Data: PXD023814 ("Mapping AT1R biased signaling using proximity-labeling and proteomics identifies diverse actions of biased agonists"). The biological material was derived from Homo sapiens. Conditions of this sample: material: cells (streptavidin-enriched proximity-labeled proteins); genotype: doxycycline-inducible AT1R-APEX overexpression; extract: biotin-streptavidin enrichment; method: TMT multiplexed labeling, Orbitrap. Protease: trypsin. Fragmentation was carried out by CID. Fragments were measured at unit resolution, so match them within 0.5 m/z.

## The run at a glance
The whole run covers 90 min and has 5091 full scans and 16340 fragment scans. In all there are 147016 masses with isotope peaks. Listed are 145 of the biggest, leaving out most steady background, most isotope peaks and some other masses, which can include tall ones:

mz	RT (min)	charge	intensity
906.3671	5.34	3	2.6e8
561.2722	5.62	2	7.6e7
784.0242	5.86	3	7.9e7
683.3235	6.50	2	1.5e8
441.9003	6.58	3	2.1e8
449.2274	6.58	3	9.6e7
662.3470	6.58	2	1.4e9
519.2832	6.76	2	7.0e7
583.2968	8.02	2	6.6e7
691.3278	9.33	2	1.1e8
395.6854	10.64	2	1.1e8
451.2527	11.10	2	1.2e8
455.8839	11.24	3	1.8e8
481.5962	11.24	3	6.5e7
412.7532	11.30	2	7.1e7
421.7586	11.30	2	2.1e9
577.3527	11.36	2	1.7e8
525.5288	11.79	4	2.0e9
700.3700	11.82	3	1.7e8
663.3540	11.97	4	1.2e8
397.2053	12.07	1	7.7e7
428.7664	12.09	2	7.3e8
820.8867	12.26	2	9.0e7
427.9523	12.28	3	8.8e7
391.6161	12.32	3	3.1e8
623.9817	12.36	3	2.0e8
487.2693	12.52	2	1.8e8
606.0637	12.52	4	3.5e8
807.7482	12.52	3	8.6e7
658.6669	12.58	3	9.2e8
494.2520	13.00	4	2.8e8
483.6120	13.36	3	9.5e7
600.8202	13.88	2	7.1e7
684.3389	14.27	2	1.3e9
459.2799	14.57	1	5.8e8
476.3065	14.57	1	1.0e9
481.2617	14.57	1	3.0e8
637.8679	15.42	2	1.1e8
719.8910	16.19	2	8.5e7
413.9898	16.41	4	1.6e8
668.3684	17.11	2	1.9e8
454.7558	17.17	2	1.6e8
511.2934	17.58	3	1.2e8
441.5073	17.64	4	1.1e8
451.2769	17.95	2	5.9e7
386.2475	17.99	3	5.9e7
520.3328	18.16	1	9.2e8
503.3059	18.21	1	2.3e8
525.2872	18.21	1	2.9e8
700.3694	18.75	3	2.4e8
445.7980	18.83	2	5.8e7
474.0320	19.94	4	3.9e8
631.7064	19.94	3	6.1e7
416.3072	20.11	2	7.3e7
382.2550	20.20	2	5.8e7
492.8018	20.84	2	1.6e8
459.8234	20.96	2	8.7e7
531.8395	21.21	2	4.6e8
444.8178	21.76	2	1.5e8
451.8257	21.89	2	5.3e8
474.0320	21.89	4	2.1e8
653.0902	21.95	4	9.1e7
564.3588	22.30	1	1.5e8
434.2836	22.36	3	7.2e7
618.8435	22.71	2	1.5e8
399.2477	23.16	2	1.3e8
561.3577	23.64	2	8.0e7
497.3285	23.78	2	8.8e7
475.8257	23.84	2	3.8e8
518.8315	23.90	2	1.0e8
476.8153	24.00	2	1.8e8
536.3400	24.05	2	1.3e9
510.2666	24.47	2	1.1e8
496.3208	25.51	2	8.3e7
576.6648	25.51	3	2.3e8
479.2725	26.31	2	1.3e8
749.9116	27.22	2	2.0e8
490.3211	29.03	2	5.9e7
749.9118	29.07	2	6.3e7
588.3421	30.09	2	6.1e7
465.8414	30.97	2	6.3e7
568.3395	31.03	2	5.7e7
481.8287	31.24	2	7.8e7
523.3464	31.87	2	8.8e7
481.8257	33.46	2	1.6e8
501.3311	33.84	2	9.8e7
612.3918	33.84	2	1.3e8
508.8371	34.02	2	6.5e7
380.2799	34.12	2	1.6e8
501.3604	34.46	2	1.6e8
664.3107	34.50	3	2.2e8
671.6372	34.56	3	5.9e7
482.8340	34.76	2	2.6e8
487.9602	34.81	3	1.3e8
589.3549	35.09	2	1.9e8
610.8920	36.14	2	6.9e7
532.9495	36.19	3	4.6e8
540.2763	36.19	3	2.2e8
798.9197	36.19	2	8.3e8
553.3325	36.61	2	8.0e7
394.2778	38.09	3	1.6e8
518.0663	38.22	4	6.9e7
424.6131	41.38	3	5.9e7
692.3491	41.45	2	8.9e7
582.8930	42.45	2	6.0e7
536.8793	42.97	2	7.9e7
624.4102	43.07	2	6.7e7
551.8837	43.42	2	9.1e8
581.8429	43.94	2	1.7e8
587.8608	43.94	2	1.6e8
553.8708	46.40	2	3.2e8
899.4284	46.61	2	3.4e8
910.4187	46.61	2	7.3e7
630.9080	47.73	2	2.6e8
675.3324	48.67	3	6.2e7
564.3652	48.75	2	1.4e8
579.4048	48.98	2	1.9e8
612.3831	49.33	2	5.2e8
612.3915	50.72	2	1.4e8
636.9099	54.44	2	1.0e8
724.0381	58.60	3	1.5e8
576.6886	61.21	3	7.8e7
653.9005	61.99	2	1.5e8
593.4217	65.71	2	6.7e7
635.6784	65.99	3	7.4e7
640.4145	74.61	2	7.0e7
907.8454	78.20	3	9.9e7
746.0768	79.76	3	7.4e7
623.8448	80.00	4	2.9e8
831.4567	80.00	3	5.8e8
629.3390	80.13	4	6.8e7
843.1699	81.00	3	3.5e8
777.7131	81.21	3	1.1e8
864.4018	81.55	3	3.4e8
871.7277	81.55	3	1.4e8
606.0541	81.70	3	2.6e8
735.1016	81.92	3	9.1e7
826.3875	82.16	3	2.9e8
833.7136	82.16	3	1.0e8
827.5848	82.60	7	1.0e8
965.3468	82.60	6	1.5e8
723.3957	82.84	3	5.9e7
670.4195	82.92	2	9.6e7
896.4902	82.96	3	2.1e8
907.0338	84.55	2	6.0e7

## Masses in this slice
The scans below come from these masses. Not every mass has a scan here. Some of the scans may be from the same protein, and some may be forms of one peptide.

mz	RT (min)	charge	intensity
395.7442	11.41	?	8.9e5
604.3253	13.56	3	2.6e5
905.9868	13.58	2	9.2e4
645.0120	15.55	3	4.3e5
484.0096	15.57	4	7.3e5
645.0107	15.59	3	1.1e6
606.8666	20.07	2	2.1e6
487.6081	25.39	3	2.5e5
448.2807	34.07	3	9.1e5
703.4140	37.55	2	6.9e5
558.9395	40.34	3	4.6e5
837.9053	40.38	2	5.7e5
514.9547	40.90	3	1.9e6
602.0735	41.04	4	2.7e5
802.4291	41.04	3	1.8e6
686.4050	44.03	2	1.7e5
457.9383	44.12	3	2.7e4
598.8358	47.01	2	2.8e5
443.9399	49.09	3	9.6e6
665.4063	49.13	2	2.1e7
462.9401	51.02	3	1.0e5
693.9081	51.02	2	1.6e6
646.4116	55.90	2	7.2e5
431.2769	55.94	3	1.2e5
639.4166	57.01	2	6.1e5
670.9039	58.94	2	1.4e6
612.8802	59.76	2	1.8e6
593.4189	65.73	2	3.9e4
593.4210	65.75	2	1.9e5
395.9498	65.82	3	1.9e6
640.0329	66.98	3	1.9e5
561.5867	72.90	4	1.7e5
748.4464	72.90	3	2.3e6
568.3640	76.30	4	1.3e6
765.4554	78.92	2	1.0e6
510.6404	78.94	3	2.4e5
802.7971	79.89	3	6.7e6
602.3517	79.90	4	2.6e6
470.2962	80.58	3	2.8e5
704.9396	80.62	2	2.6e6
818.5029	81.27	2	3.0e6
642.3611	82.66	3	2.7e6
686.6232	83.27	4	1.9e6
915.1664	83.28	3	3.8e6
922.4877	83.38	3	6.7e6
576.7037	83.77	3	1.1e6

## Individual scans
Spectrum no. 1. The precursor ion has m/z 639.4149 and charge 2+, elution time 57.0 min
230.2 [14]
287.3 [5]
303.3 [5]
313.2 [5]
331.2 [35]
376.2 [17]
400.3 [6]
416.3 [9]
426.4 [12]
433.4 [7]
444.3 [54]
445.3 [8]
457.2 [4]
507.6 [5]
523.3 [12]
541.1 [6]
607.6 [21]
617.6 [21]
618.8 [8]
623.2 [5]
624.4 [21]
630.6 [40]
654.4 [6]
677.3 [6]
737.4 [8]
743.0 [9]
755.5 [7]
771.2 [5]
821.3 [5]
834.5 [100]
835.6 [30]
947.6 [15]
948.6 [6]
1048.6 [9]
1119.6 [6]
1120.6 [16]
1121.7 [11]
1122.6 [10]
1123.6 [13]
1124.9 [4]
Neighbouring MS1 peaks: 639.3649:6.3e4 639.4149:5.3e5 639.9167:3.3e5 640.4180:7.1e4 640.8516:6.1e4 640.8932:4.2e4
Peptide matches: {"[+229.1629]-TIPLTFK[+229.1629]": "50%", "[+229.1629]-TLPITFK[+229.1629]": "50%"}
These differ only by I and L, which have the same mass.
From: Sodium/hydrogen exchanger 2 (SLC9A2, Q9UBY0) (or a close relative)
Peaks accounted for, assuming the first: 834.5 is y_5, 444.3 is b_2, 630.6 is precursor-H2O++, 331.2 is b_1, 835.6 is y_5 M+1, 624.4 is y_3, 376.2 is y_1, 947.6 is y_6, 523.3 is y_2 or b_3-H2O, 426.4 is b_2-H2O, 416.3 is a_2, 445.3 is b_2 M+1, 755.5 is b_5, 948.6 is y_6 M+1, 654.4 is b_4, 303.3 is a_1

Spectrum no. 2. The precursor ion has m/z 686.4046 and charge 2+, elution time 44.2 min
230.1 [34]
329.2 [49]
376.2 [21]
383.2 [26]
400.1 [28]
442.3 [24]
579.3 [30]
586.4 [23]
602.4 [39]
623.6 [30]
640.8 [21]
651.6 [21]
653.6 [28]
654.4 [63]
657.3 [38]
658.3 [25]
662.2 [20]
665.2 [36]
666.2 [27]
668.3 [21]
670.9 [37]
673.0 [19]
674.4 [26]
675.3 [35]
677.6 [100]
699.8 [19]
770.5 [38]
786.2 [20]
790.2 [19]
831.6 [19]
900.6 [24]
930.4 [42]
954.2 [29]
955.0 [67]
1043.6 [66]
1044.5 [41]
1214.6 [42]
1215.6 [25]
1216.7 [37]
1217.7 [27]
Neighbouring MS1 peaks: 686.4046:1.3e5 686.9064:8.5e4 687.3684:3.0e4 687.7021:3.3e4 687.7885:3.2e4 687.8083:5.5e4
Peptide matches: {"[+229.1629]-VLC[+57.0215]IASVPGAR": "99%"}
From: C-Jun-amino-terminal kinase-interacting protein 4 (SPAG9, O60271)
Peaks accounted for: 677.6 is precursor-H2O++, 1043.6 is y_10, 329.2 is b_1, 930.4 is y_9, 1044.5 is y_10 M+1, 602.4 is b_3, 657.3 is y_7, 770.5 is y_8, 400.1 is y_4, 383.2 is y_4-NH3, 442.3 is b_2, 586.4 is y_6

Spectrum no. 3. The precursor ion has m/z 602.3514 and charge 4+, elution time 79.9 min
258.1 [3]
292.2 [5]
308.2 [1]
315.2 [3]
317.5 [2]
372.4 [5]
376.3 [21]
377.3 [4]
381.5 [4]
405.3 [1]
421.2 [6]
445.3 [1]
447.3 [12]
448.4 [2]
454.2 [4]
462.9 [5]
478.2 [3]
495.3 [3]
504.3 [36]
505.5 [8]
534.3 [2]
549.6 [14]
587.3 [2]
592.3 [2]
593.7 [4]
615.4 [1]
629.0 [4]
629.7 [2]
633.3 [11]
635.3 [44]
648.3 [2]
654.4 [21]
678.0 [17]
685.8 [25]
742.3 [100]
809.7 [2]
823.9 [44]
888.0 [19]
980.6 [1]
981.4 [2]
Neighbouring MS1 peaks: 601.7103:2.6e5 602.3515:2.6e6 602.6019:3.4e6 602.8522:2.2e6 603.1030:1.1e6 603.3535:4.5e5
Peptide matches: {"[+229.1629]-YAITTLHNLLLYQEGAK[+229.1629]": "99%"}
From: Junction plakoglobin (JUP, P14923)
Peaks accounted for: 742.3 is b_11++, 823.9 is b_12++, 504.3 is y_3, 685.8 is b_10++, 376.3 is y_1, 888.0 is b_13++, 447.3 is y_2, 633.3 is y_4, 505.5 is y_3 M+1, 462.9 is y_6++, 377.3 is y_1 M+1, 629.0 is b_9++, 448.4 is y_2 M+1

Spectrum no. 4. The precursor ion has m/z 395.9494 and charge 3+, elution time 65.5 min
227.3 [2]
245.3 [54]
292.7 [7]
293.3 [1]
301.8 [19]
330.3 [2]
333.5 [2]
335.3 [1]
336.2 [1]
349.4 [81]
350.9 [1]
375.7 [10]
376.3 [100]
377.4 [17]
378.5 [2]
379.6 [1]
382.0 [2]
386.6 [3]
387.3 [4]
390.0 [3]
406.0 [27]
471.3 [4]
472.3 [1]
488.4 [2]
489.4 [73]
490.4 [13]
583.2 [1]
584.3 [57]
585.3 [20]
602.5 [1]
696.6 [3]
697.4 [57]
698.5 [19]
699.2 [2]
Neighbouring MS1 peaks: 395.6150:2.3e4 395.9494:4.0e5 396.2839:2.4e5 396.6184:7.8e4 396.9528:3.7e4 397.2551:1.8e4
Peptide matches: {"[+229.1629]-VALAILK[+229.1629]": "90%"}
From: TBC1 domain family member 24 (TBC1D24, Q9ULP9) (or a close relative)
Peaks accounted for: 376.3 is y_1, 349.4 is b_5++, 489.4 is y_2, 697.4 is b_5, 584.3 is b_4 or y_3-H2O, 245.3 is y_2++, 406.0 is b_6++, 301.8 is y_3++, 698.5 is b_5 M+1, 377.4 is y_1 M+1, 490.4 is y_2 M+1, 292.7 is b_4++, 471.3 is y_2-H2O, 390.0 is precursor-H2O+++, 472.3 is y_2-H2O M+1

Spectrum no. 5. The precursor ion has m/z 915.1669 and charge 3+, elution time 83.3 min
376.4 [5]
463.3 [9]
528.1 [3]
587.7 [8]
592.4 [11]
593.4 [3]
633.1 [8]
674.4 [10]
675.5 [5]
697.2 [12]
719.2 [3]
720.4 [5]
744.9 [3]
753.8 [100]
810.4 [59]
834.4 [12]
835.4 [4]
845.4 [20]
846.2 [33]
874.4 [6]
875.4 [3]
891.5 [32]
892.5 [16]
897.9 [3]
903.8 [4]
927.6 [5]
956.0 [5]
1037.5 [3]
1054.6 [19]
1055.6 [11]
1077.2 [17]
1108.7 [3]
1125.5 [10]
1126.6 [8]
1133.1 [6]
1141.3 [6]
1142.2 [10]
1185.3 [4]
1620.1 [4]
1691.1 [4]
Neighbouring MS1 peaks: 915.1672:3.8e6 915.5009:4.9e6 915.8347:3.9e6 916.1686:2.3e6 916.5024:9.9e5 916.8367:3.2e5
Peptide matches: {"[+229.1629]-FLAITTDC[+57.0215]LQLLAYGNQESK[+229.1629]": "45%", "[+229.1629]-FLAITTDC[+57.0215]LQILAYGNQESK[+229.1629]": "45%"}
These differ only by I and L, which have the same mass.
From: Junction plakoglobin (JUP, P14923) (or a close relative)
Peaks accounted for, assuming the first: 753.8 is b_11++, 810.4 is b_12++, 891.5 is y_6, 845.4 is b_13++, 1054.6 is y_7, 892.5 is y_6 M+1, 697.2 is b_10++, 834.4 is y_5, 1055.6 is y_7 M+1, 592.4 is y_3, 674.4 is b_4, 1125.5 is y_8, 463.3 is y_2, 1126.6 is y_8 M+1, 633.1 is b_9++, 874.4 is y_6-NH3, 1141.3 is b_18++, 720.4 is y_4, 675.5 is b_4 M+1, 376.4 is y_1, 835.4 is y_5 M+1, 1037.5 is y_7-NH3, 528.1 is y_7++, 875.4 is y_6-NH3 M+1, 593.4 is y_3 M+1

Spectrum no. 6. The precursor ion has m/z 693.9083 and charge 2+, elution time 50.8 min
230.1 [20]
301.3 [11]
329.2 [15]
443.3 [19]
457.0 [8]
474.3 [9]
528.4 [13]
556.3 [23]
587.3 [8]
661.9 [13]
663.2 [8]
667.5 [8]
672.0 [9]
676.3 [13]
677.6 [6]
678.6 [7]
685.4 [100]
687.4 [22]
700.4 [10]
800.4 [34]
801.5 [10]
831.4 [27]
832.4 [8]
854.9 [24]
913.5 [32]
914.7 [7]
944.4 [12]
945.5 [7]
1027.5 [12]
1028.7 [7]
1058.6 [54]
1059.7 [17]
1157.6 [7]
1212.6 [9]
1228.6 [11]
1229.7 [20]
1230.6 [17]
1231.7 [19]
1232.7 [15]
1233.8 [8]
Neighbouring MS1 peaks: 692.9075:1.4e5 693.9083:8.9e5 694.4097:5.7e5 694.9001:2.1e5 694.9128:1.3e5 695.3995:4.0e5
Peptide matches: {"[+229.1629]-VNIMLLNGQR": "99%"}
From: Tyrosine-protein phosphatase non-receptor type 13 (PTPN13, Q12923)
Peaks accounted for: 685.4 is precursor-H2O++, 1058.6 is y_9, 800.4 is b_5, 913.5 is b_6, 831.4 is y_7, 556.3 is b_3, 687.4 is b_4, 443.3 is b_2, 1059.7 is y_9 M+1, 329.2 is b_1, 528.4 is a_3, 1027.5 is b_7, 944.4 is y_8, 301.3 is a_1, 801.5 is b_5 M+1, 700.4 is y_6, 474.3 is y_4, 1212.6 is b_9, 832.4 is y_7 M+1, 457.0 is y_4-NH3, 587.3 is y_5, 1028.7 is b_7 M+1, 945.5 is y_8 M+1, 914.7 is b_6 M+1

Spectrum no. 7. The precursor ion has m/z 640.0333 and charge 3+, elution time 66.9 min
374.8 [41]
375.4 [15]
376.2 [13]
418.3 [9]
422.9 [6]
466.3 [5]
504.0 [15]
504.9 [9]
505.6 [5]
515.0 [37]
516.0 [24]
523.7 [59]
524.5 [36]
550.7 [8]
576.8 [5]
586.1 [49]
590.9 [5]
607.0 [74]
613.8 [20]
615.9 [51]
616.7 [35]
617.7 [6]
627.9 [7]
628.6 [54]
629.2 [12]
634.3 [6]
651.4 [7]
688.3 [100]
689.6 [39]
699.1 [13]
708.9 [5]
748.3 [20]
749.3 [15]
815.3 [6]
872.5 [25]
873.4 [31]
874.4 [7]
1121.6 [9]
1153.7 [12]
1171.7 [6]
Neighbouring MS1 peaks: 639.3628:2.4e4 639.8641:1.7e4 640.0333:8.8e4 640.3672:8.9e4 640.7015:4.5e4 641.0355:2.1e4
Peptide matches: {"[+229.1629]-MTLIPSPNSPFQK[+229.1629]": "99%"}
From: Tetratricopeptide repeat protein 28 (TTC28, Q96AY4)
Peaks accounted for: 688.3 is b_4, 523.7 is y_7++, 615.9 is y_9++, 586.1 is b_9++, 374.8 is y_4++, 872.5 is b_6, 748.3 is y_4, 376.2 is y_1, 699.1 is b_11-H2O++, 418.3 is y_5++, 651.4 is y_3, 576.8 is b_9-H2O++, 466.3 is y_6-H2O++

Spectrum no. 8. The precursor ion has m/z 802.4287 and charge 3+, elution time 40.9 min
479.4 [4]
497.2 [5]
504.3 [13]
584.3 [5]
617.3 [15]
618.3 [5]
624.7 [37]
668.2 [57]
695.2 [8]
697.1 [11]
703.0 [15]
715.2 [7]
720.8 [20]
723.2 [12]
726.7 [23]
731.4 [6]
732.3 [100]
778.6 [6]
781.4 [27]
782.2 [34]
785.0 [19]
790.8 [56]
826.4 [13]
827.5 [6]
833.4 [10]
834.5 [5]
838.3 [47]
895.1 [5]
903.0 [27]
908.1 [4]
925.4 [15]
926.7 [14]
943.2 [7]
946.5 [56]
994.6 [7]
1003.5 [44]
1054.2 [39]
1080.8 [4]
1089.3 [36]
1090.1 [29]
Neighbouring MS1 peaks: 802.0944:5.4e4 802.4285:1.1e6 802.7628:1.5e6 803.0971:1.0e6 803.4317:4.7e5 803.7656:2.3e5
Peptide matches: {"EVATNSELVQSGK[+229.1629]SEISELR": "99%"}
From: Keratin, type I cytoskeletal 14 (KRT14, P02533) (or a close relative), a common contaminant
Peaks accounted for: 732.3 is y_11++, 668.2 is y_10++, 946.5 is y_15++, 838.3 is y_13++, 1003.5 is y_16++, 624.7 is y_9++, 1089.3 is y_18++, 903.0 is y_14++, 781.4 is y_12++, 726.7 is y_18+++, 617.3 is y_5, 703.0 is y_17+++, 925.4 is b_9-H2O, 504.3 is y_4, 826.4 is b_8-H2O, 833.4 is y_7, 731.4 is b_7, 584.3 is b_6-H2O, 618.3 is y_5 M+1, 834.5 is y_7 M+1, 497.2 is b_5-H2O, 895.1 is b_15++

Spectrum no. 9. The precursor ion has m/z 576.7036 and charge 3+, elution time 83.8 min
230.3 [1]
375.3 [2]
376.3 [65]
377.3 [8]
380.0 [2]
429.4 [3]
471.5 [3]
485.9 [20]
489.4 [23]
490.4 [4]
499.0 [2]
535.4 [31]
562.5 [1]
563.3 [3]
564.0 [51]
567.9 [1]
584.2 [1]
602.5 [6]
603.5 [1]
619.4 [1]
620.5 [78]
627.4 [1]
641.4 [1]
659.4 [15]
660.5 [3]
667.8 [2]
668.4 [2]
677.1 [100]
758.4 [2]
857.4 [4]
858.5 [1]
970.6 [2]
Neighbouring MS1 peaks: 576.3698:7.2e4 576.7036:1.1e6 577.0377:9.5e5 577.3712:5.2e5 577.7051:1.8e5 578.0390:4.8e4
Peptide matches: {"[+229.1629]-C[+57.0215]LSPAVIVGLLK[+229.1629]": "90%"}
From: D-3-phosphoglycerate dehydrogenase (PHGDH, O43175)
Peaks accounted for: 677.1 is b_11++, 620.5 is b_10++, 376.3 is y_1, 564.0 is b_9++, 535.4 is b_8++, 489.4 is y_2, 485.9 is b_7++ or y_7++, 659.4 is y_4, 377.3 is y_1 M+1, 602.5 is y_3, 490.4 is y_2 M+1, 857.4 is b_6, 429.4 is b_6++, 471.5 is y_2-H2O, 660.5 is y_4 M+1, 758.4 is b_5, 970.6 is b_7, 603.5 is y_3 M+1, 858.5 is b_6 M+1

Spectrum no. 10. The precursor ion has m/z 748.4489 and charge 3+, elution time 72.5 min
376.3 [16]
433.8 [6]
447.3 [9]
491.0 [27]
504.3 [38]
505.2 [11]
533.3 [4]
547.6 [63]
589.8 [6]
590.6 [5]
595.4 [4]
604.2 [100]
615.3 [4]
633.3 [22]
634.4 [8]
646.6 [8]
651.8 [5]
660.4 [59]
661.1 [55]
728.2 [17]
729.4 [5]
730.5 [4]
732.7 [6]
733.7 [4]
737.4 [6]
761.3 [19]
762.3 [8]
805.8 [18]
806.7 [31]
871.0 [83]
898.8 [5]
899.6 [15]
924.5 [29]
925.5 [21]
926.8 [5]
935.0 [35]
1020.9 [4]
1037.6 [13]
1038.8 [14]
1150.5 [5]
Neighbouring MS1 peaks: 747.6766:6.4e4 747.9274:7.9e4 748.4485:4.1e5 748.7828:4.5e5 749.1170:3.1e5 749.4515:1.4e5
Against scan 3, this peptide measures about 163.05 Da lighter. Shared peaks include that scan's y_1, y_2, y_3 and y_4. Shifted by that mass, divided by the ion's charge: scan 3's b_9++ to 547.6 (b_8++ here), b_10++ to 604.2 (b_9++ here), b_11++ to 660.4 (b_10++ here).
Peptide matches: {"[+229.1629]-AITTLHNLLLYQEGAK[+229.1629]": "90%"}
From: Junction plakoglobin (JUP, P14923)
Peaks accounted for: 604.2 is b_9++, 871.0 is b_13++, 547.6 is b_8++, 660.4 is b_10++, 504.3 is y_3, 935.0 is b_15++, 924.5 is y_6, 491.0 is b_7++, 633.3 is y_4, 925.5 is y_6 M+1, 761.3 is y_5, 376.3 is y_1, 1037.6 is y_7, 505.2 is y_3 M+1, 447.3 is y_2, 762.3 is y_5 M+1, 634.4 is y_4 M+1, 433.8 is b_6++, 1150.5 is y_8, 615.3 is y_4-H2O

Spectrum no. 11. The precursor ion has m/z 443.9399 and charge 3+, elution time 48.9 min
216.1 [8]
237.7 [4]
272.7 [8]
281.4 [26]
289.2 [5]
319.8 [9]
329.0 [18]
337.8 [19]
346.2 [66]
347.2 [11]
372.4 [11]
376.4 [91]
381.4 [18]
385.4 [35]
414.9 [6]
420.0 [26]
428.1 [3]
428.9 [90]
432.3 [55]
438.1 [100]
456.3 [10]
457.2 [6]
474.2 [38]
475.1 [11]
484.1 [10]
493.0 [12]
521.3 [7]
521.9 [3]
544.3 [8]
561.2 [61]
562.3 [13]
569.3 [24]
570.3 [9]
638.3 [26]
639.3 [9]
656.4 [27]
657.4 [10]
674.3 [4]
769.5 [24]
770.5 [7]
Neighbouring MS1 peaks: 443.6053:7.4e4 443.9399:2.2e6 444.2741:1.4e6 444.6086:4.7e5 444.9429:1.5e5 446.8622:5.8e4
Peptide matches: {"[+229.1629]-LLISLSQGNR": "99%"}
From: Annexin A11 (ANXA11, P50995)
Peaks accounted for: 376.4 is b_5-H2O++, 428.9 is b_6++, 346.2 is y_3, 561.2 is y_5, 474.2 is y_4, 385.4 is b_5++, 656.4 is b_4, 281.4 is y_5++, 638.3 is b_4-H2O, 420.0 is b_6-H2O++, 769.5 is b_5, 569.3 is b_3 or b_9-H2O++, 337.8 is y_6++, 381.4 is y_7++, 562.3 is y_5 M+1, 493.0 is b_7++, 475.1 is y_4 M+1, 657.4 is b_4 M+1, 456.3 is b_2, 639.3 is b_4-H2O M+1, 544.3 is y_5-NH3, 521.3 is b_8++, 770.5 is b_5 M+1, 289.2 is y_2, 674.3 is y_6, 237.7 is y_4++

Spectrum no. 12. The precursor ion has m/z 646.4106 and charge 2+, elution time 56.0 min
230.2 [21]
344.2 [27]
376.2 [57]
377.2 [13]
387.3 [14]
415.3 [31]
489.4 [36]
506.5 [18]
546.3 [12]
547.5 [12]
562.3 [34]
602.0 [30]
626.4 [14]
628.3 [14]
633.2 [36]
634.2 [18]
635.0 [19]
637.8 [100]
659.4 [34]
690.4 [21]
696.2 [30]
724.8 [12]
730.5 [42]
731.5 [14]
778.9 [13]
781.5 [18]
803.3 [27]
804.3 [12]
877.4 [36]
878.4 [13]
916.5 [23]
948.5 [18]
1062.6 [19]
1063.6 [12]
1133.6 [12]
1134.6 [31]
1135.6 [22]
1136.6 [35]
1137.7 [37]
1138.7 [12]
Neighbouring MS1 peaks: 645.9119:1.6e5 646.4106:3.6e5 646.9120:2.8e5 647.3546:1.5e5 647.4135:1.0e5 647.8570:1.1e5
Peptide matches: {"[+229.1629]-NAFAGLLK[+229.1629]": "99%"}
From: Leucine-rich repeat transmembrane neuronal protein 4 (LRRTM4, Q86VH4)
Peaks accounted for: 637.8 is precursor-H2O++, 376.2 is y_1, 730.5 is y_5, 633.2 is b_4, 489.4 is y_2, 877.4 is y_6, 659.4 is y_4, 562.3 is b_3, 415.3 is b_2, 803.3 is b_6, 344.2 is b_1, 916.5 is b_7, 690.4 is b_5, 948.5 is y_7, 634.2 is b_4 M+1, 731.5 is y_5 M+1, 387.3 is a_2, 878.4 is y_6 M+1, 377.2 is y_1 M+1, 804.3 is b_6 M+1

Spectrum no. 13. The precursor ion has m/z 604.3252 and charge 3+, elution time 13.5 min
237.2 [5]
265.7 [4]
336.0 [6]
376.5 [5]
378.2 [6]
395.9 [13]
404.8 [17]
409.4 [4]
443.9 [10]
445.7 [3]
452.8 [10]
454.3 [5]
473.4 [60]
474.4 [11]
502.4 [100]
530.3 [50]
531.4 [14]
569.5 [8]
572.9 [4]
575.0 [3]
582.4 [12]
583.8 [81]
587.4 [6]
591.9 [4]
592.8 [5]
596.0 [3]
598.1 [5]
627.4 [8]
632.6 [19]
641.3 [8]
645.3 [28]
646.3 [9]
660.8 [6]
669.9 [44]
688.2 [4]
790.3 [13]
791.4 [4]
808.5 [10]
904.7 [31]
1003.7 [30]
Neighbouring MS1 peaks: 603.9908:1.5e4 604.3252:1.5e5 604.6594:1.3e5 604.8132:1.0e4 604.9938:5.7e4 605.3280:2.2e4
Peptide matches: {"[+229.1629]-QTQTSEVYDGPK[+229.1629]": "99%"}
From: Pericentriolar material 1 protein (PCM1, Q15154)
Peaks accounted for: 502.4 is b_7++, 583.8 is b_8++, 473.4 is y_2, 530.3 is y_3, 669.9 is b_10++, 904.7 is b_6, 1003.7 is b_7, 645.3 is y_4, 632.6 is b_9-H2O++, 404.8 is y_5++, 531.4 is y_3 M+1, 474.4 is y_2 M+1, 808.5 is y_5, 452.8 is b_6++, 443.9 is b_6-H2O++, 646.3 is y_4 M+1, 627.4 is y_4-H2O, 641.3 is b_9++, 587.4 is b_3, 660.8 is b_10-H2O++, 454.3 is y_6++, 237.2 is y_2++, 265.7 is y_3++, 575.0 is b_8-H2O++

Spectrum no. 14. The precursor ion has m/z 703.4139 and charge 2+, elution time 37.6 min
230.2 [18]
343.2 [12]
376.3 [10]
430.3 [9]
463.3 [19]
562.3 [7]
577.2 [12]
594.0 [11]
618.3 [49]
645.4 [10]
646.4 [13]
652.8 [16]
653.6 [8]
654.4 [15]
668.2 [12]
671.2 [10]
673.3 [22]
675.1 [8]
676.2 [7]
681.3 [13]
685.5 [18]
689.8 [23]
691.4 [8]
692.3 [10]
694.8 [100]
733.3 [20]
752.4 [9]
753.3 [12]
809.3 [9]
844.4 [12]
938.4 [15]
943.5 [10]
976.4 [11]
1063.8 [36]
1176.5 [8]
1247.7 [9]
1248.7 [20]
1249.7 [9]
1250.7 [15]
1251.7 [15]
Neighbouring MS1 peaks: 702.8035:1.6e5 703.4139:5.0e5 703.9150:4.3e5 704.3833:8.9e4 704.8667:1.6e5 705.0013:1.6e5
Peptide matches: {"[+229.1629]-LSGWGNVSK[+229.1629]": "99%"}
From: GRB10-interacting GYF protein 2 (GIGYF2, Q6Y7W6)
Peaks accounted for: 694.8 is precursor-H2O++, 673.3 is b_4, 733.3 is y_5, 463.3 is y_2, 844.4 is b_6, 343.2 is b_1, 376.3 is y_1, 645.4 is a_4, 943.5 is b_7, 430.3 is b_2, 562.3 is y_3

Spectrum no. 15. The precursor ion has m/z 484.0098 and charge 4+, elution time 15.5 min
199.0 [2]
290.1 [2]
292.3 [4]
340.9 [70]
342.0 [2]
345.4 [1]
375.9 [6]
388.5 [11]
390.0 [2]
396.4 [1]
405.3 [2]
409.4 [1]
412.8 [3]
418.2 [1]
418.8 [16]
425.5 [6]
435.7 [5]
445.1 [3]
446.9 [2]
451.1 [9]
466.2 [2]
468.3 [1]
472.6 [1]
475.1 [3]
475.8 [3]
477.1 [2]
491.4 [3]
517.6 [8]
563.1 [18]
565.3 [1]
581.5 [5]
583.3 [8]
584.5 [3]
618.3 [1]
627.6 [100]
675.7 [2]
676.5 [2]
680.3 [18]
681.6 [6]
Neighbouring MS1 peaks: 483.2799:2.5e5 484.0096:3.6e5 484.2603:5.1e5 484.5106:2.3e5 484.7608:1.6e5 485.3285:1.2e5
Peptide matches: {"[+229.1629]-RPVPVADC[+57.0215]EPPPVDR": "98%"}
From: GRB2-associated-binding protein 1 (GAB1, Q13480)
Peaks accounted for: 627.6 is b_9++ or y_11++, 680.3 is y_6, 563.1 is b_8++, 583.3 is y_5

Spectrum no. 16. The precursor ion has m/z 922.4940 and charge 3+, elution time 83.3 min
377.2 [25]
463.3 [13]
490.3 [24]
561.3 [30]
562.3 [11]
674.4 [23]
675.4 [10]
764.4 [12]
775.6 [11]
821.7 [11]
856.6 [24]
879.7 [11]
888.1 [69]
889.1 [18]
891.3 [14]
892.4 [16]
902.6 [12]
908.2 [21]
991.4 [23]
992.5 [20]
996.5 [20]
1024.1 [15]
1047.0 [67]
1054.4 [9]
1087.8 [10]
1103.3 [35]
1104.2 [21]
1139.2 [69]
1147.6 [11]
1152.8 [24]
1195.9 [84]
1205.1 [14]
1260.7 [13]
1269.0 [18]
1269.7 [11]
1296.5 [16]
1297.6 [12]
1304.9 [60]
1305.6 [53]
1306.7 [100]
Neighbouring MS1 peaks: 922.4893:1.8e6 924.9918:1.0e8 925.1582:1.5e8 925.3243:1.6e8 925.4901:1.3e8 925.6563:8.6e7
Peptide matches: {"[+229.1629]-FLAITTDC[+57.0215]LQLLAYGNQESK[+229.1629] with a sodium ion in place of a proton (+21.982 Da) (unlocalised)": "45%", "[+229.1629]-FLAITTDC[+57.0215]LQILAYGNQESK[+229.1629] with a sodium ion in place of a proton (+21.982 Da); the site is not settled": "45%"}
These differ only by I and L, which have the same mass.
From: Junction plakoglobin (JUP, P14923) (or a close relative)
Peaks accounted for, assuming the first: 1195.9 is b_19++, 888.1 is y_13++, 1103.3 is y_17++, 561.3 is b_3, 377.2 is b_1, 490.3 is b_2, 674.4 is b_4, 991.4 is b_7, 1260.7 is y_9, 463.3 is y_2, 562.3 is b_3 M+1, 775.6 is b_5, 1147.6 is y_8, 675.4 is b_4 M+1

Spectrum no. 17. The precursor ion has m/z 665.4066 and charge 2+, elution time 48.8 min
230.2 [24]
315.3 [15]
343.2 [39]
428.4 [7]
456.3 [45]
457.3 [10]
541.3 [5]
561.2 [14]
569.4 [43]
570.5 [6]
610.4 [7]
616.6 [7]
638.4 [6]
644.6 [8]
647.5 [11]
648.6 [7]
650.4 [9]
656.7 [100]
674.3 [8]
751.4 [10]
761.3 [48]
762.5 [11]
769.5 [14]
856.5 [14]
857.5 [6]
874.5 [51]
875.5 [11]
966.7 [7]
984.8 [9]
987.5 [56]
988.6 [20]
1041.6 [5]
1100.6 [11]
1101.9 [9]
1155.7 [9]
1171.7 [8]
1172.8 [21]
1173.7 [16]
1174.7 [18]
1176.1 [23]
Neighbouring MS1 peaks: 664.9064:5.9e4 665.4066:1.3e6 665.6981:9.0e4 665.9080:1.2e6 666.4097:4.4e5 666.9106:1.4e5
Same neutral mass as scan 11, in a different charge state and at about the same time. The peaks in common include scan 11's b_2, b_5, y_5 and y_6.
Peptide matches: {"[+229.1629]-LLISLSQGNR": "99%"}
From: Annexin A11 (ANXA11, P50995)
Peaks accounted for: 656.7 is precursor-H2O++, 987.5 is y_9, 874.5 is y_8, 761.3 is y_7, 456.3 is b_2, 569.4 is b_3, 343.2 is b_1, 988.6 is y_9 M+1, 315.3 is a_1, 856.5 is b_6, 769.5 is b_5, 561.2 is y_5, 875.5 is y_8 M+1, 762.5 is y_7 M+1, 457.3 is b_2 M+1, 751.4 is b_5-H2O, 1155.7 is b_9, 674.3 is y_6, 966.7 is b_7-H2O, 428.4 is a_2, 638.4 is b_4-H2O, 570.5 is b_3 M+1, 541.3 is a_3, 1041.6 is b_8

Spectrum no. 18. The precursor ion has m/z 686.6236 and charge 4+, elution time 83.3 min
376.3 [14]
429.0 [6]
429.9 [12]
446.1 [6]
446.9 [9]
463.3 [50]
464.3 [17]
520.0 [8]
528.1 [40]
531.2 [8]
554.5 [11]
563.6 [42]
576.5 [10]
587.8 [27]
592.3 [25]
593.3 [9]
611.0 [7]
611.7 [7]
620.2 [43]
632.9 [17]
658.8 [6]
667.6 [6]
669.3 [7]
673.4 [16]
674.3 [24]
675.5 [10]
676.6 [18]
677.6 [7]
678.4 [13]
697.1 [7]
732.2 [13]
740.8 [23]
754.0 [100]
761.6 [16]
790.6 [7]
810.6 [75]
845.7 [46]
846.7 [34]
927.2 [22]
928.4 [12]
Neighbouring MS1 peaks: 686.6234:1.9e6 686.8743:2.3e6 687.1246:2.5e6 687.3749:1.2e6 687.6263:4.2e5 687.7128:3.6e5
Peptide matches: {"[+229.1629]-FLAITTDC[+57.0215]LQLLAYGNQESK[+229.1629]": "50%", "[+229.1629]-FLAITTDC[+57.0215]LQILAYGNQESK[+229.1629]": "50%"}
These differ only by I and L, which have the same mass.
From: Junction plakoglobin (JUP, P14923) (or a close relative)
Peaks accounted for, assuming the first: 463.3 is y_2, 845.7 is b_13++, 592.3 is y_3, 674.3 is b_4, 740.8 is y_11++, 927.2 is b_14++, 676.6 is y_10++, 464.3 is y_2 M+1, 376.3 is y_1, 675.5 is b_4 M+1, 593.3 is y_3 M+1, 697.1 is b_10++

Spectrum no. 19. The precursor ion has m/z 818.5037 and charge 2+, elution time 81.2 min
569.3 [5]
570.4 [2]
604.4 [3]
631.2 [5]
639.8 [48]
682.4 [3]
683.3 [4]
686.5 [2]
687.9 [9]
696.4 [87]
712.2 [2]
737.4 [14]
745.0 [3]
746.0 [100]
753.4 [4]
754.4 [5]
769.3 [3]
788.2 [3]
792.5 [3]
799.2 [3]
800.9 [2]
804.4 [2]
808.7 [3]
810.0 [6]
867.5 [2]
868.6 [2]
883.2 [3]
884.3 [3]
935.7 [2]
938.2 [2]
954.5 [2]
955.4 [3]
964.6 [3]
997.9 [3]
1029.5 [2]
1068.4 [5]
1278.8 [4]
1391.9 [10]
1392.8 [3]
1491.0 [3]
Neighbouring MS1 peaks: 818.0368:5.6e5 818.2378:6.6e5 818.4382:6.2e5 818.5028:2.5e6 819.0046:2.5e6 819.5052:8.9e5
Peptide matches: {"[+229.1629]-LIILANGGPQALVQ": "75%"}
From: Junction plakoglobin (JUP, P14923), if the peptide is right
Peaks accounted for: 569.3 is b_3, 753.4 is b_5, 682.4 is b_4, 964.6 is b_8-NH3, 769.3 is y_8, 954.5 is y_10, 867.5 is b_6, 570.4 is b_3 M+1, 712.2 is y_7

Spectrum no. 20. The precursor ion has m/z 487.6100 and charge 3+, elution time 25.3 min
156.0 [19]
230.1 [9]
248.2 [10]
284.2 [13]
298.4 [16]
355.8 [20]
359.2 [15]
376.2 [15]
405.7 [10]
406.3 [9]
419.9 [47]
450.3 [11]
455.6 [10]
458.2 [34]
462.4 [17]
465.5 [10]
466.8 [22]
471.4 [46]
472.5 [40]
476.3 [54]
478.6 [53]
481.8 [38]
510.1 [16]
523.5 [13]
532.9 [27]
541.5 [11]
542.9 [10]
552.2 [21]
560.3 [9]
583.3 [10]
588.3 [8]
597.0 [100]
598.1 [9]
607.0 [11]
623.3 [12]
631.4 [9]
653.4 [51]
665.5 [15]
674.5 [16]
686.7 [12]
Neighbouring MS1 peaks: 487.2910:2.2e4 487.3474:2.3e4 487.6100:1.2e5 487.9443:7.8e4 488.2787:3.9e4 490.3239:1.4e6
Peptide matches: {"[+229.1629]-EVHDQLLQLH": "90%"}
From: Golgi-associated PDZ and coiled-coil motif-containing protein (GOPC, Q9HD26)
Peaks accounted for: 597.0 is b_8++, 476.3 is b_6++, 653.4 is b_9++, 419.9 is b_5++, 481.8 is precursor-H2O+++, 458.2 is b_2, 532.9 is b_7++, 355.8 is b_4++, 156.0 is y_1, 298.4 is b_3++, 510.1 is y_4, 376.2 is y_6++, 359.2 is b_1, 623.3 is y_5

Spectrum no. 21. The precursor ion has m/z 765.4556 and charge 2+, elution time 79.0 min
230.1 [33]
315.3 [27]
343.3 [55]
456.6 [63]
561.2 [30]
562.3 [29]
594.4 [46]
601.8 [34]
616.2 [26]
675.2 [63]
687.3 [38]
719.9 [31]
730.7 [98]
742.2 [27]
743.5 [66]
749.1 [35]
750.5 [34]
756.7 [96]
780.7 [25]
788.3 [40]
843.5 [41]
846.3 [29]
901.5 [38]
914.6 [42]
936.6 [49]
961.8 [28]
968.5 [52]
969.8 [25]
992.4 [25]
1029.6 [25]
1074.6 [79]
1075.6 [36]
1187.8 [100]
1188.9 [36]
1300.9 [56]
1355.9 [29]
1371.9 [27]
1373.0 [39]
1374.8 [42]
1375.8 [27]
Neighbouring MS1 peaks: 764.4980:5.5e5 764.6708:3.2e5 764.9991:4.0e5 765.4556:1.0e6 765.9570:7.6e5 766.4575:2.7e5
Peptide matches: {"[+229.1629]-LLC[+57.0215]ATLQNVLR": "99%"}
From: Importin subunit beta-1 (KPNB1, Q14974)
Peaks accounted for: 1187.8 is y_10, 756.7 is precursor-H2O++, 1074.6 is y_9, 456.6 is b_2, 343.3 is b_1, 594.4 is y_10++, 914.6 is y_8, 843.5 is y_7, 788.3 is b_5, 901.5 is b_6, 687.3 is b_4, 1075.6 is y_9 M+1, 1188.9 is y_10 M+1, 1355.9 is b_10, 742.2 is y_6, 315.3 is a_1 or y_5++, 616.2 is b_3, 1029.6 is b_7

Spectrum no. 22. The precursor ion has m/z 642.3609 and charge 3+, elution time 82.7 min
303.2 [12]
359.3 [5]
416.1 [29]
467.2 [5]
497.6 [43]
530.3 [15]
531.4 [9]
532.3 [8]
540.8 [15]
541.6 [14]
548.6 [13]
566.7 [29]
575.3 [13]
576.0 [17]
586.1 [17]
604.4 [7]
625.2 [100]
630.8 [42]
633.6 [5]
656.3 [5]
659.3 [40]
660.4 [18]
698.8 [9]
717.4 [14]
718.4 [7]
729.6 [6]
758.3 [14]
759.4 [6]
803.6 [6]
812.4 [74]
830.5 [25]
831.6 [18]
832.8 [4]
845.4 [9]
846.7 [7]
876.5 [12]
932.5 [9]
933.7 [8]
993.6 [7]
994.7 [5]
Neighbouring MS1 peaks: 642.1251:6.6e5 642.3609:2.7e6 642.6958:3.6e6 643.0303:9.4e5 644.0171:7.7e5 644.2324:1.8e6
Peptide matches: {"[+229.1629]-FVQLLYSSVENIQR": "99%"}
From: Junction plakoglobin (JUP, P14923)
Peaks accounted for: 625.2 is b_9-H2O++, 812.4 is b_12++, 497.6 is b_6++, 659.3 is y_5, 830.5 is b_5, 660.4 is y_5 M+1, 530.3 is y_4, 540.8 is b_7++, 758.3 is y_6, 717.4 is b_4, 548.6 is y_9++, 575.3 is b_8-H2O++, 303.2 is y_2, 876.5 is b_13++, 698.8 is b_10++, 845.4 is y_7, 932.5 is y_8, 718.4 is b_4 M+1, 604.4 is b_3, 993.6 is b_6, 759.4 is y_6 M+1, 359.3 is b_4++, 994.7 is b_6 M+1

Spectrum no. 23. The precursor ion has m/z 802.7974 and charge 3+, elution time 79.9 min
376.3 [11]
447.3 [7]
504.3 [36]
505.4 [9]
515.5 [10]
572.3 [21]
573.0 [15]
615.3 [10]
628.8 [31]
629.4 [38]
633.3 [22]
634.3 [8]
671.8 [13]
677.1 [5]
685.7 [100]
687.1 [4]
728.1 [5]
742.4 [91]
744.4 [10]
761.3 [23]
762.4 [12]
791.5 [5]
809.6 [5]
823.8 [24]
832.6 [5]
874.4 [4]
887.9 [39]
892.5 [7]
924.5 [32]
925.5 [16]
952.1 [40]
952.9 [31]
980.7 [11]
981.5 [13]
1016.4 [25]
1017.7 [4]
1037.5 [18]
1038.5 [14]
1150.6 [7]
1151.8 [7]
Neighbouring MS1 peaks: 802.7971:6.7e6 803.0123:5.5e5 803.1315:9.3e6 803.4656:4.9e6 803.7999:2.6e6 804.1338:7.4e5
Same neutral mass as scan 3, in a different charge state and at about the same time. The peaks in common include scan 3's b_10++, b_11++, b_12++, b_13++, y_1, y_2, y_3 and y_4.
Peptide matches: {"[+229.1629]-YAITTLHNLLLYQEGAK[+229.1629]": "99%"}
From: Junction plakoglobin (JUP, P14923)
Peaks accounted for: 685.7 is b_10++, 742.4 is b_11++, 952.1 is b_14++, 887.9 is b_13++, 504.3 is y_3, 924.5 is y_6, 628.8 is b_9++, 1016.4 is b_16++, 823.8 is b_12++, 761.3 is y_5, 633.3 is y_4, 572.3 is b_8++, 1037.5 is y_7, 925.5 is y_6 M+1, 1038.5 is y_7 M+1, 762.4 is y_5 M+1, 980.7 is b_15++, 376.3 is y_1, 615.3 is y_4-H2O, 515.5 is b_7++, 744.4 is y_5-NH3, 505.4 is y_3 M+1, 634.3 is y_4 M+1, 1150.6 is y_8, 892.5 is b_6, 447.3 is y_2, 1151.8 is y_8 M+1, 874.4 is b_6-H2O

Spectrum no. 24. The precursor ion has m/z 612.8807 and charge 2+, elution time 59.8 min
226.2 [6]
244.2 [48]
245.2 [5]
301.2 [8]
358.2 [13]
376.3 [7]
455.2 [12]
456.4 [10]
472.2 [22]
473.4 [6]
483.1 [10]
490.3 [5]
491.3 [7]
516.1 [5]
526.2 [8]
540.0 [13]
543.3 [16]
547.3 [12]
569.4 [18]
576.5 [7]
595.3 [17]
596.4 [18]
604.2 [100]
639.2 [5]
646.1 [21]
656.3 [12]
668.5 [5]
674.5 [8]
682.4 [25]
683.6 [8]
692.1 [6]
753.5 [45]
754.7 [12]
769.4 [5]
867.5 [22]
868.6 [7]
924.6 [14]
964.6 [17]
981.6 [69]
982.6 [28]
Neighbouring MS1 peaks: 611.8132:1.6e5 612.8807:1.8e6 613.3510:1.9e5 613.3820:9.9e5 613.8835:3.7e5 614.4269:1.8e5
Peptide matches: {"[+229.1629]-LIILANGGPQ": "99%"}
From: Junction plakoglobin (JUP, P14923)
Peaks accounted for: 604.2 is precursor-H2O++, 981.6 is b_8, 244.2 is y_2, 753.5 is b_5, 982.6 is b_8 M+1, 682.4 is b_4, 867.5 is b_6, 472.2 is y_5, 569.4 is b_3, 964.6 is b_8-NH3, 543.3 is y_6, 924.6 is b_7, 358.2 is y_4, 656.3 is y_7, 455.2 is y_5-NH3, 456.4 is b_2, 526.2 is y_6-NH3, 301.2 is y_3, 683.6 is b_4 M+1, 868.6 is b_6 M+1, 226.2 is y_2-H2O, 473.4 is y_5 M+1, 639.2 is y_7-NH3, 769.4 is y_8

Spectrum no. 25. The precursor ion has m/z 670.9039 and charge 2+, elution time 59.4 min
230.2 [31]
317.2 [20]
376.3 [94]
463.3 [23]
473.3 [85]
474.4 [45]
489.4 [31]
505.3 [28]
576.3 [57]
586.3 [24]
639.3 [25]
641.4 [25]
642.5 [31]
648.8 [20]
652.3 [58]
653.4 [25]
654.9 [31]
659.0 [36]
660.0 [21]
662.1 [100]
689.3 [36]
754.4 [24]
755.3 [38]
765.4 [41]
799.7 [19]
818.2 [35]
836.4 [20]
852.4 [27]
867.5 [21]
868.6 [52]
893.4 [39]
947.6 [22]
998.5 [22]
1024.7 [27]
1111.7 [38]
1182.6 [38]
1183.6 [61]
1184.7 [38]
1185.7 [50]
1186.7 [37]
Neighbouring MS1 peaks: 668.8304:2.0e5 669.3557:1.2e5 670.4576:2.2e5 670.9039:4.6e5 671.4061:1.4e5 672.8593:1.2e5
Peptide matches: {"[+229.1629]-SMGFLSIK[+229.1629]": "99%"}
From: Tyrosine-protein phosphatase non-receptor type 13 (PTPN13, Q12923)
Peaks accounted for: 662.1 is precursor-H2O++, 376.3 is y_1, 652.3 is b_4, 576.3 is y_3, 765.4 is b_5, 893.4 is y_6, 689.3 is y_4, 489.4 is y_2, 505.3 is b_3, 852.4 is b_6, 1024.7 is y_7, 653.4 is b_4 M+1, 947.6 is b_7-H2O, 317.2 is b_1, 836.4 is y_5

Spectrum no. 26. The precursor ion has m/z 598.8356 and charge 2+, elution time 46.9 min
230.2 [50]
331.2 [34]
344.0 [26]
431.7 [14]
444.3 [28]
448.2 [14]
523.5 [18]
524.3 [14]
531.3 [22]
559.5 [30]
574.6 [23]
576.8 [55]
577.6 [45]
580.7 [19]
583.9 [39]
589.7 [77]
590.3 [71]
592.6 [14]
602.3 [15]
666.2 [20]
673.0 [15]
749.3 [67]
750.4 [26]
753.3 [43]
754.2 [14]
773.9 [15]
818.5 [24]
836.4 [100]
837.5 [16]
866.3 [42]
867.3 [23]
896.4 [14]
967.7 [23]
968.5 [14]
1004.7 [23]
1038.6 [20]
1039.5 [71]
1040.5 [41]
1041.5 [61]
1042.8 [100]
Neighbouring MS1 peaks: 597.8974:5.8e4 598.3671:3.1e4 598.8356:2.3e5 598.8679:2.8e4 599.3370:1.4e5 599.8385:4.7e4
Peptide matches: {"[+229.1629]-TLSAFSWR": "99%"}
From: Chondroitin sulfate proteoglycan 4 (CSPG4, Q6UVK1)
Peaks accounted for: 836.4 is b_6, 589.7 is precursor-H2O++, 749.3 is b_5, 753.3 is y_6, 866.3 is y_7, 331.2 is b_1, 444.3 is b_2, 750.4 is b_5 M+1, 818.5 is b_6-H2O, 867.3 is y_7 M+1, 531.3 is b_3, 666.2 is y_5, 837.5 is b_6 M+1, 602.3 is b_4, 448.2 is y_3, 754.2 is y_6 M+1

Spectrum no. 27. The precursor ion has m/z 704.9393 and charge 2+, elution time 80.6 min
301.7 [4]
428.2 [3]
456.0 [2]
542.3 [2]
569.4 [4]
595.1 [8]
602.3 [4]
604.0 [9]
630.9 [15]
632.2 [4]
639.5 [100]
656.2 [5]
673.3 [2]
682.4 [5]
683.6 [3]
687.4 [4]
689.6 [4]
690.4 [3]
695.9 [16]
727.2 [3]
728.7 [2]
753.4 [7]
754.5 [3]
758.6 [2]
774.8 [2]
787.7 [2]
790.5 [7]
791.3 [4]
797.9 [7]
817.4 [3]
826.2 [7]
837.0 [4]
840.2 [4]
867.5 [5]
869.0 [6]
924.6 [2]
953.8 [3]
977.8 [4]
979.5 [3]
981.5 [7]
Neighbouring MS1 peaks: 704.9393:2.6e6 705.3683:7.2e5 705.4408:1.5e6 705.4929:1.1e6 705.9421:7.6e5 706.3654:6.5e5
Compared with scan 24, this peptide measures about 184.12 Da heavier. Shared peaks include that scan's b_3, b_4, b_5, b_6, b_7 and b_8. Shifted by that mass: scan 24's y_2 to 428.2 (y_4 here), y_4 to 542.3 (y_6 here), y_5 to 656.2 (y_7 here), y_6 to 727.2 (y_8 here).
Peptide matches: {"[+229.1629]-LIILANGGPQAL": "99%"}
From: Junction plakoglobin (JUP, P14923)
Peaks accounted for: 695.9 is precursor-H2O++, 981.5 is b_8, 753.4 is b_5, 682.4 is b_4, 867.5 is b_6, 656.2 is y_7, 569.4 is b_3, 428.2 is y_4, 754.5 is b_5 M+1, 727.2 is y_8, 542.3 is y_6, 924.6 is b_7

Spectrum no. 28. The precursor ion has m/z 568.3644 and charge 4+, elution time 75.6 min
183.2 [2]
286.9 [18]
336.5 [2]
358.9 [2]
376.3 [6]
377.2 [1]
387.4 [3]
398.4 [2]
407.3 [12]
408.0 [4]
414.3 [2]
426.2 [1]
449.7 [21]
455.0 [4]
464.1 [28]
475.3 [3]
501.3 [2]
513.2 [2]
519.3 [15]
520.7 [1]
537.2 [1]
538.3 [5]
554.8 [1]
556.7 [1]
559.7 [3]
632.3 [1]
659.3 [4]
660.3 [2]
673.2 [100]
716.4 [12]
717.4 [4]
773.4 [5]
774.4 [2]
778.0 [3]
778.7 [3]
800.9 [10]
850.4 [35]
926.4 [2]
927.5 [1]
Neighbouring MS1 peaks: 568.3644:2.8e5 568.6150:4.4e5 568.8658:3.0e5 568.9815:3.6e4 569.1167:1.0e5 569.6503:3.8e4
Peptide matches: {"[+229.1629]-ALSSAGPIPIRPPIVPVK[+229.1629]": "99%"}
From: Protein MTSS 2 (MTSS2, Q765P7)
Peaks accounted for: 673.2 is y_10++, 850.4 is b_15++, 286.9 is y_3++, 519.3 is y_12+++, 716.4 is b_6, 407.3 is b_7++, 800.9 is b_14++, 376.3 is y_1, 659.3 is b_5, 717.4 is b_6 M+1, 475.3 is y_2, 778.0 is y_12++, 414.3 is b_2, 926.4 is b_8, 501.3 is b_3, 660.3 is b_5 M+1, 377.2 is y_1 M+1, 927.5 is b_8 M+1

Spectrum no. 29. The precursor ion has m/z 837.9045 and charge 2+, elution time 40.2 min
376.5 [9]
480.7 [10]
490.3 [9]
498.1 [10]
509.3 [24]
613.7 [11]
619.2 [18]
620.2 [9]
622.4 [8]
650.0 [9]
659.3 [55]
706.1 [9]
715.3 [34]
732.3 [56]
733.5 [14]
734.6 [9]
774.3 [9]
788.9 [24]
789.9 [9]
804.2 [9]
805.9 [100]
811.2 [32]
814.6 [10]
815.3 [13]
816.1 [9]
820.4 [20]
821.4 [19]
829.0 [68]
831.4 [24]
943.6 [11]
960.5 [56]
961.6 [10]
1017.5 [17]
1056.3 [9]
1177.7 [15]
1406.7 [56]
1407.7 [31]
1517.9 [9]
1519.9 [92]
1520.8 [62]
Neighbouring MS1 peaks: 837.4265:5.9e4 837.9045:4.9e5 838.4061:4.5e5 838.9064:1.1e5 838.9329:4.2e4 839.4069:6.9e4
Peptide matches: {"[+229.1629]-MEEIVEGC[+57.0215]TGALH": "99%"}
From: Junction plakoglobin (JUP, P14923) (or a close relative)
Peaks accounted for: 1519.9 is b_12, 829.0 is precursor-H2O++, 1520.8 is b_12 M+1, 732.3 is b_4, 1406.7 is b_11, 960.5 is b_6, 715.3 is y_7, 1407.7 is b_11 M+1, 831.4 is b_5, 619.2 is b_3, 1017.5 is b_7, 1177.7 is b_8, 733.5 is b_4 M+1, 943.6 is y_9, 498.1 is y_5, 961.6 is b_6 M+1, 620.2 is b_3 M+1, 490.3 is b_2, 1056.3 is y_10

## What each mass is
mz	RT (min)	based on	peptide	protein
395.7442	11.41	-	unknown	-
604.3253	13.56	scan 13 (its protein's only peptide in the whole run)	[+229.1629]-QTQTSEVYDGPK[+229.1629]	PCM1 (rests on one peptide)
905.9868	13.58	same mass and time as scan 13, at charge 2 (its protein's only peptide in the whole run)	[+229.1629]-QTQTSEVYDGPK[+229.1629]	PCM1 (rests on one peptide)
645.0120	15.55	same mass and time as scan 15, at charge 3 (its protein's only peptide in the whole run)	[+229.1629]-RPVPVADC[+57.0215]EPPPVDR	GAB1 (rests on one peptide)
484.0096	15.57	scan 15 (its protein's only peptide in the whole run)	[+229.1629]-RPVPVADC[+57.0215]EPPPVDR	GAB1 (rests on one peptide)
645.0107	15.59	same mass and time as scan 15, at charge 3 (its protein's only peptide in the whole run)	[+229.1629]-RPVPVADC[+57.0215]EPPPVDR	GAB1 (rests on one peptide)
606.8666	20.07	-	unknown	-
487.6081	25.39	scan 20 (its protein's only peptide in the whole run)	[+229.1629]-EVHDQLLQLH	GOPC (rests on one peptide)
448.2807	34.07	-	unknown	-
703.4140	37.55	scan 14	[+229.1629]-LSGWGNVSK[+229.1629]	GIGYF2
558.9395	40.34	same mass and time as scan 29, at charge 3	[+229.1629]-MEEIVEGC[+57.0215]TGALH	JUP (or a close relative)
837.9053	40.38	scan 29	[+229.1629]-MEEIVEGC[+57.0215]TGALH	JUP (or a close relative)
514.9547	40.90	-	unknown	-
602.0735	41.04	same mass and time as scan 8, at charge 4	EVATNSELVQSGK[+229.1629]SEISELR	KRT14 (or a close relative), a contaminant
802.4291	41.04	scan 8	EVATNSELVQSGK[+229.1629]SEISELR	KRT14 (or a close relative), a contaminant
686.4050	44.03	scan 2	[+229.1629]-VLC[+57.0215]IASVPGAR	SPAG9
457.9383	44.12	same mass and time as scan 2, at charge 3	[+229.1629]-VLC[+57.0215]IASVPGAR	SPAG9
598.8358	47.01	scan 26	[+229.1629]-TLSAFSWR	CSPG4
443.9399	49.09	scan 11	[+229.1629]-LLISLSQGNR	ANXA11
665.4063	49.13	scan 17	[+229.1629]-LLISLSQGNR	ANXA11
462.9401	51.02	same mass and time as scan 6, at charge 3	[+229.1629]-VNIMLLNGQR	PTPN13
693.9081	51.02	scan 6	[+229.1629]-VNIMLLNGQR	PTPN13
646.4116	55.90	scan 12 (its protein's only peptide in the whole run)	[+229.1629]-NAFAGLLK[+229.1629]	LRRTM4 (rests on one peptide)
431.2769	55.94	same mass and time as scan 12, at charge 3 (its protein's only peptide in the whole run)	[+229.1629]-NAFAGLLK[+229.1629]	LRRTM4 (rests on one peptide)
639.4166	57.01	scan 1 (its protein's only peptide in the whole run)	[+229.1629]-TIPLTFK[+229.1629] (I or L uncertain)	SLC9A2 (or a close relative) (rests on one peptide)
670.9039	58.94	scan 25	[+229.1629]-SMGFLSIK[+229.1629]	PTPN13
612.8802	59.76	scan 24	[+229.1629]-LIILANGGPQ	JUP
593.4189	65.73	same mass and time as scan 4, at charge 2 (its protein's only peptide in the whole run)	[+229.1629]-VALAILK[+229.1629]	TBC1D24 (or a close relative) (rests on one peptide)
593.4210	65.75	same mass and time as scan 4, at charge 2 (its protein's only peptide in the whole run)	[+229.1629]-VALAILK[+229.1629]	TBC1D24 (or a close relative) (rests on one peptide)
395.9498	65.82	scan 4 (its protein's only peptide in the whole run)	[+229.1629]-VALAILK[+229.1629]	TBC1D24 (or a close relative) (rests on one peptide)
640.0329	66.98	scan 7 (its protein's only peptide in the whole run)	[+229.1629]-MTLIPSPNSPFQK[+229.1629]	TTC28 (rests on one peptide)
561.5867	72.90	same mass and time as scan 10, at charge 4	[+229.1629]-AITTLHNLLLYQEGAK[+229.1629]	JUP
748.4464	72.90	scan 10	[+229.1629]-AITTLHNLLLYQEGAK[+229.1629]	JUP
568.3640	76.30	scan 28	[+229.1629]-ALSSAGPIPIRPPIVPVK[+229.1629]	MTSS2
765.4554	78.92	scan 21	[+229.1629]-LLC[+57.0215]ATLQNVLR	KPNB1
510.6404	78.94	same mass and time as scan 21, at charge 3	[+229.1629]-LLC[+57.0215]ATLQNVLR	KPNB1
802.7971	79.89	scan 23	[+229.1629]-YAITTLHNLLLYQEGAK[+229.1629]	JUP
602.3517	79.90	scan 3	[+229.1629]-YAITTLHNLLLYQEGAK[+229.1629]	JUP
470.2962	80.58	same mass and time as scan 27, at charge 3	[+229.1629]-LIILANGGPQAL	JUP
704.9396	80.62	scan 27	[+229.1629]-LIILANGGPQAL	JUP
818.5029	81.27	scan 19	[+229.1629]-LIILANGGPQALVQ (uncertain)	JUP, if the peptide is right
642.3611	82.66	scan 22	[+229.1629]-FVQLLYSSVENIQR	JUP
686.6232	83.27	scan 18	[+229.1629]-FLAITTDC[+57.0215]LQLLAYGNQESK[+229.1629] (I or L uncertain)	JUP (or a close relative)
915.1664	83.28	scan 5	[+229.1629]-FLAITTDC[+57.0215]LQLLAYGNQESK[+229.1629] (I or L uncertain)	JUP (or a close relative)
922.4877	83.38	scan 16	[+229.1629]-FLAITTDC[+57.0215]LQLLAYGNQESK[+229.1629], carrying a sodium ion in place of a proton (+21.982 Da) at an undetermined site (I or L uncertain)	JUP (or a close relative)
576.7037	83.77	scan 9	[+229.1629]-C[+57.0215]LSPAVIVGLLK[+229.1629]	PHGDH

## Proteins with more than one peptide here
- Scans 3, 5, 10, 16, 18, 22, 23, 24, 27 and 29: 7 peptides of Junction plakoglobin (JUP, P14923). These scans cover residues 245-261, 284-315, 556-568 and 589-602 of its 745 residues. 2 of the peptides could also come from a close relative. Scan 19 may belong here too.
- Scans 6 and 25: 2 peptides of Tyrosine-protein phosphatase non-receptor type 13 (PTPN13, Q12923). These scans cover residues 240-247 and 574-583 of its 2485 residues.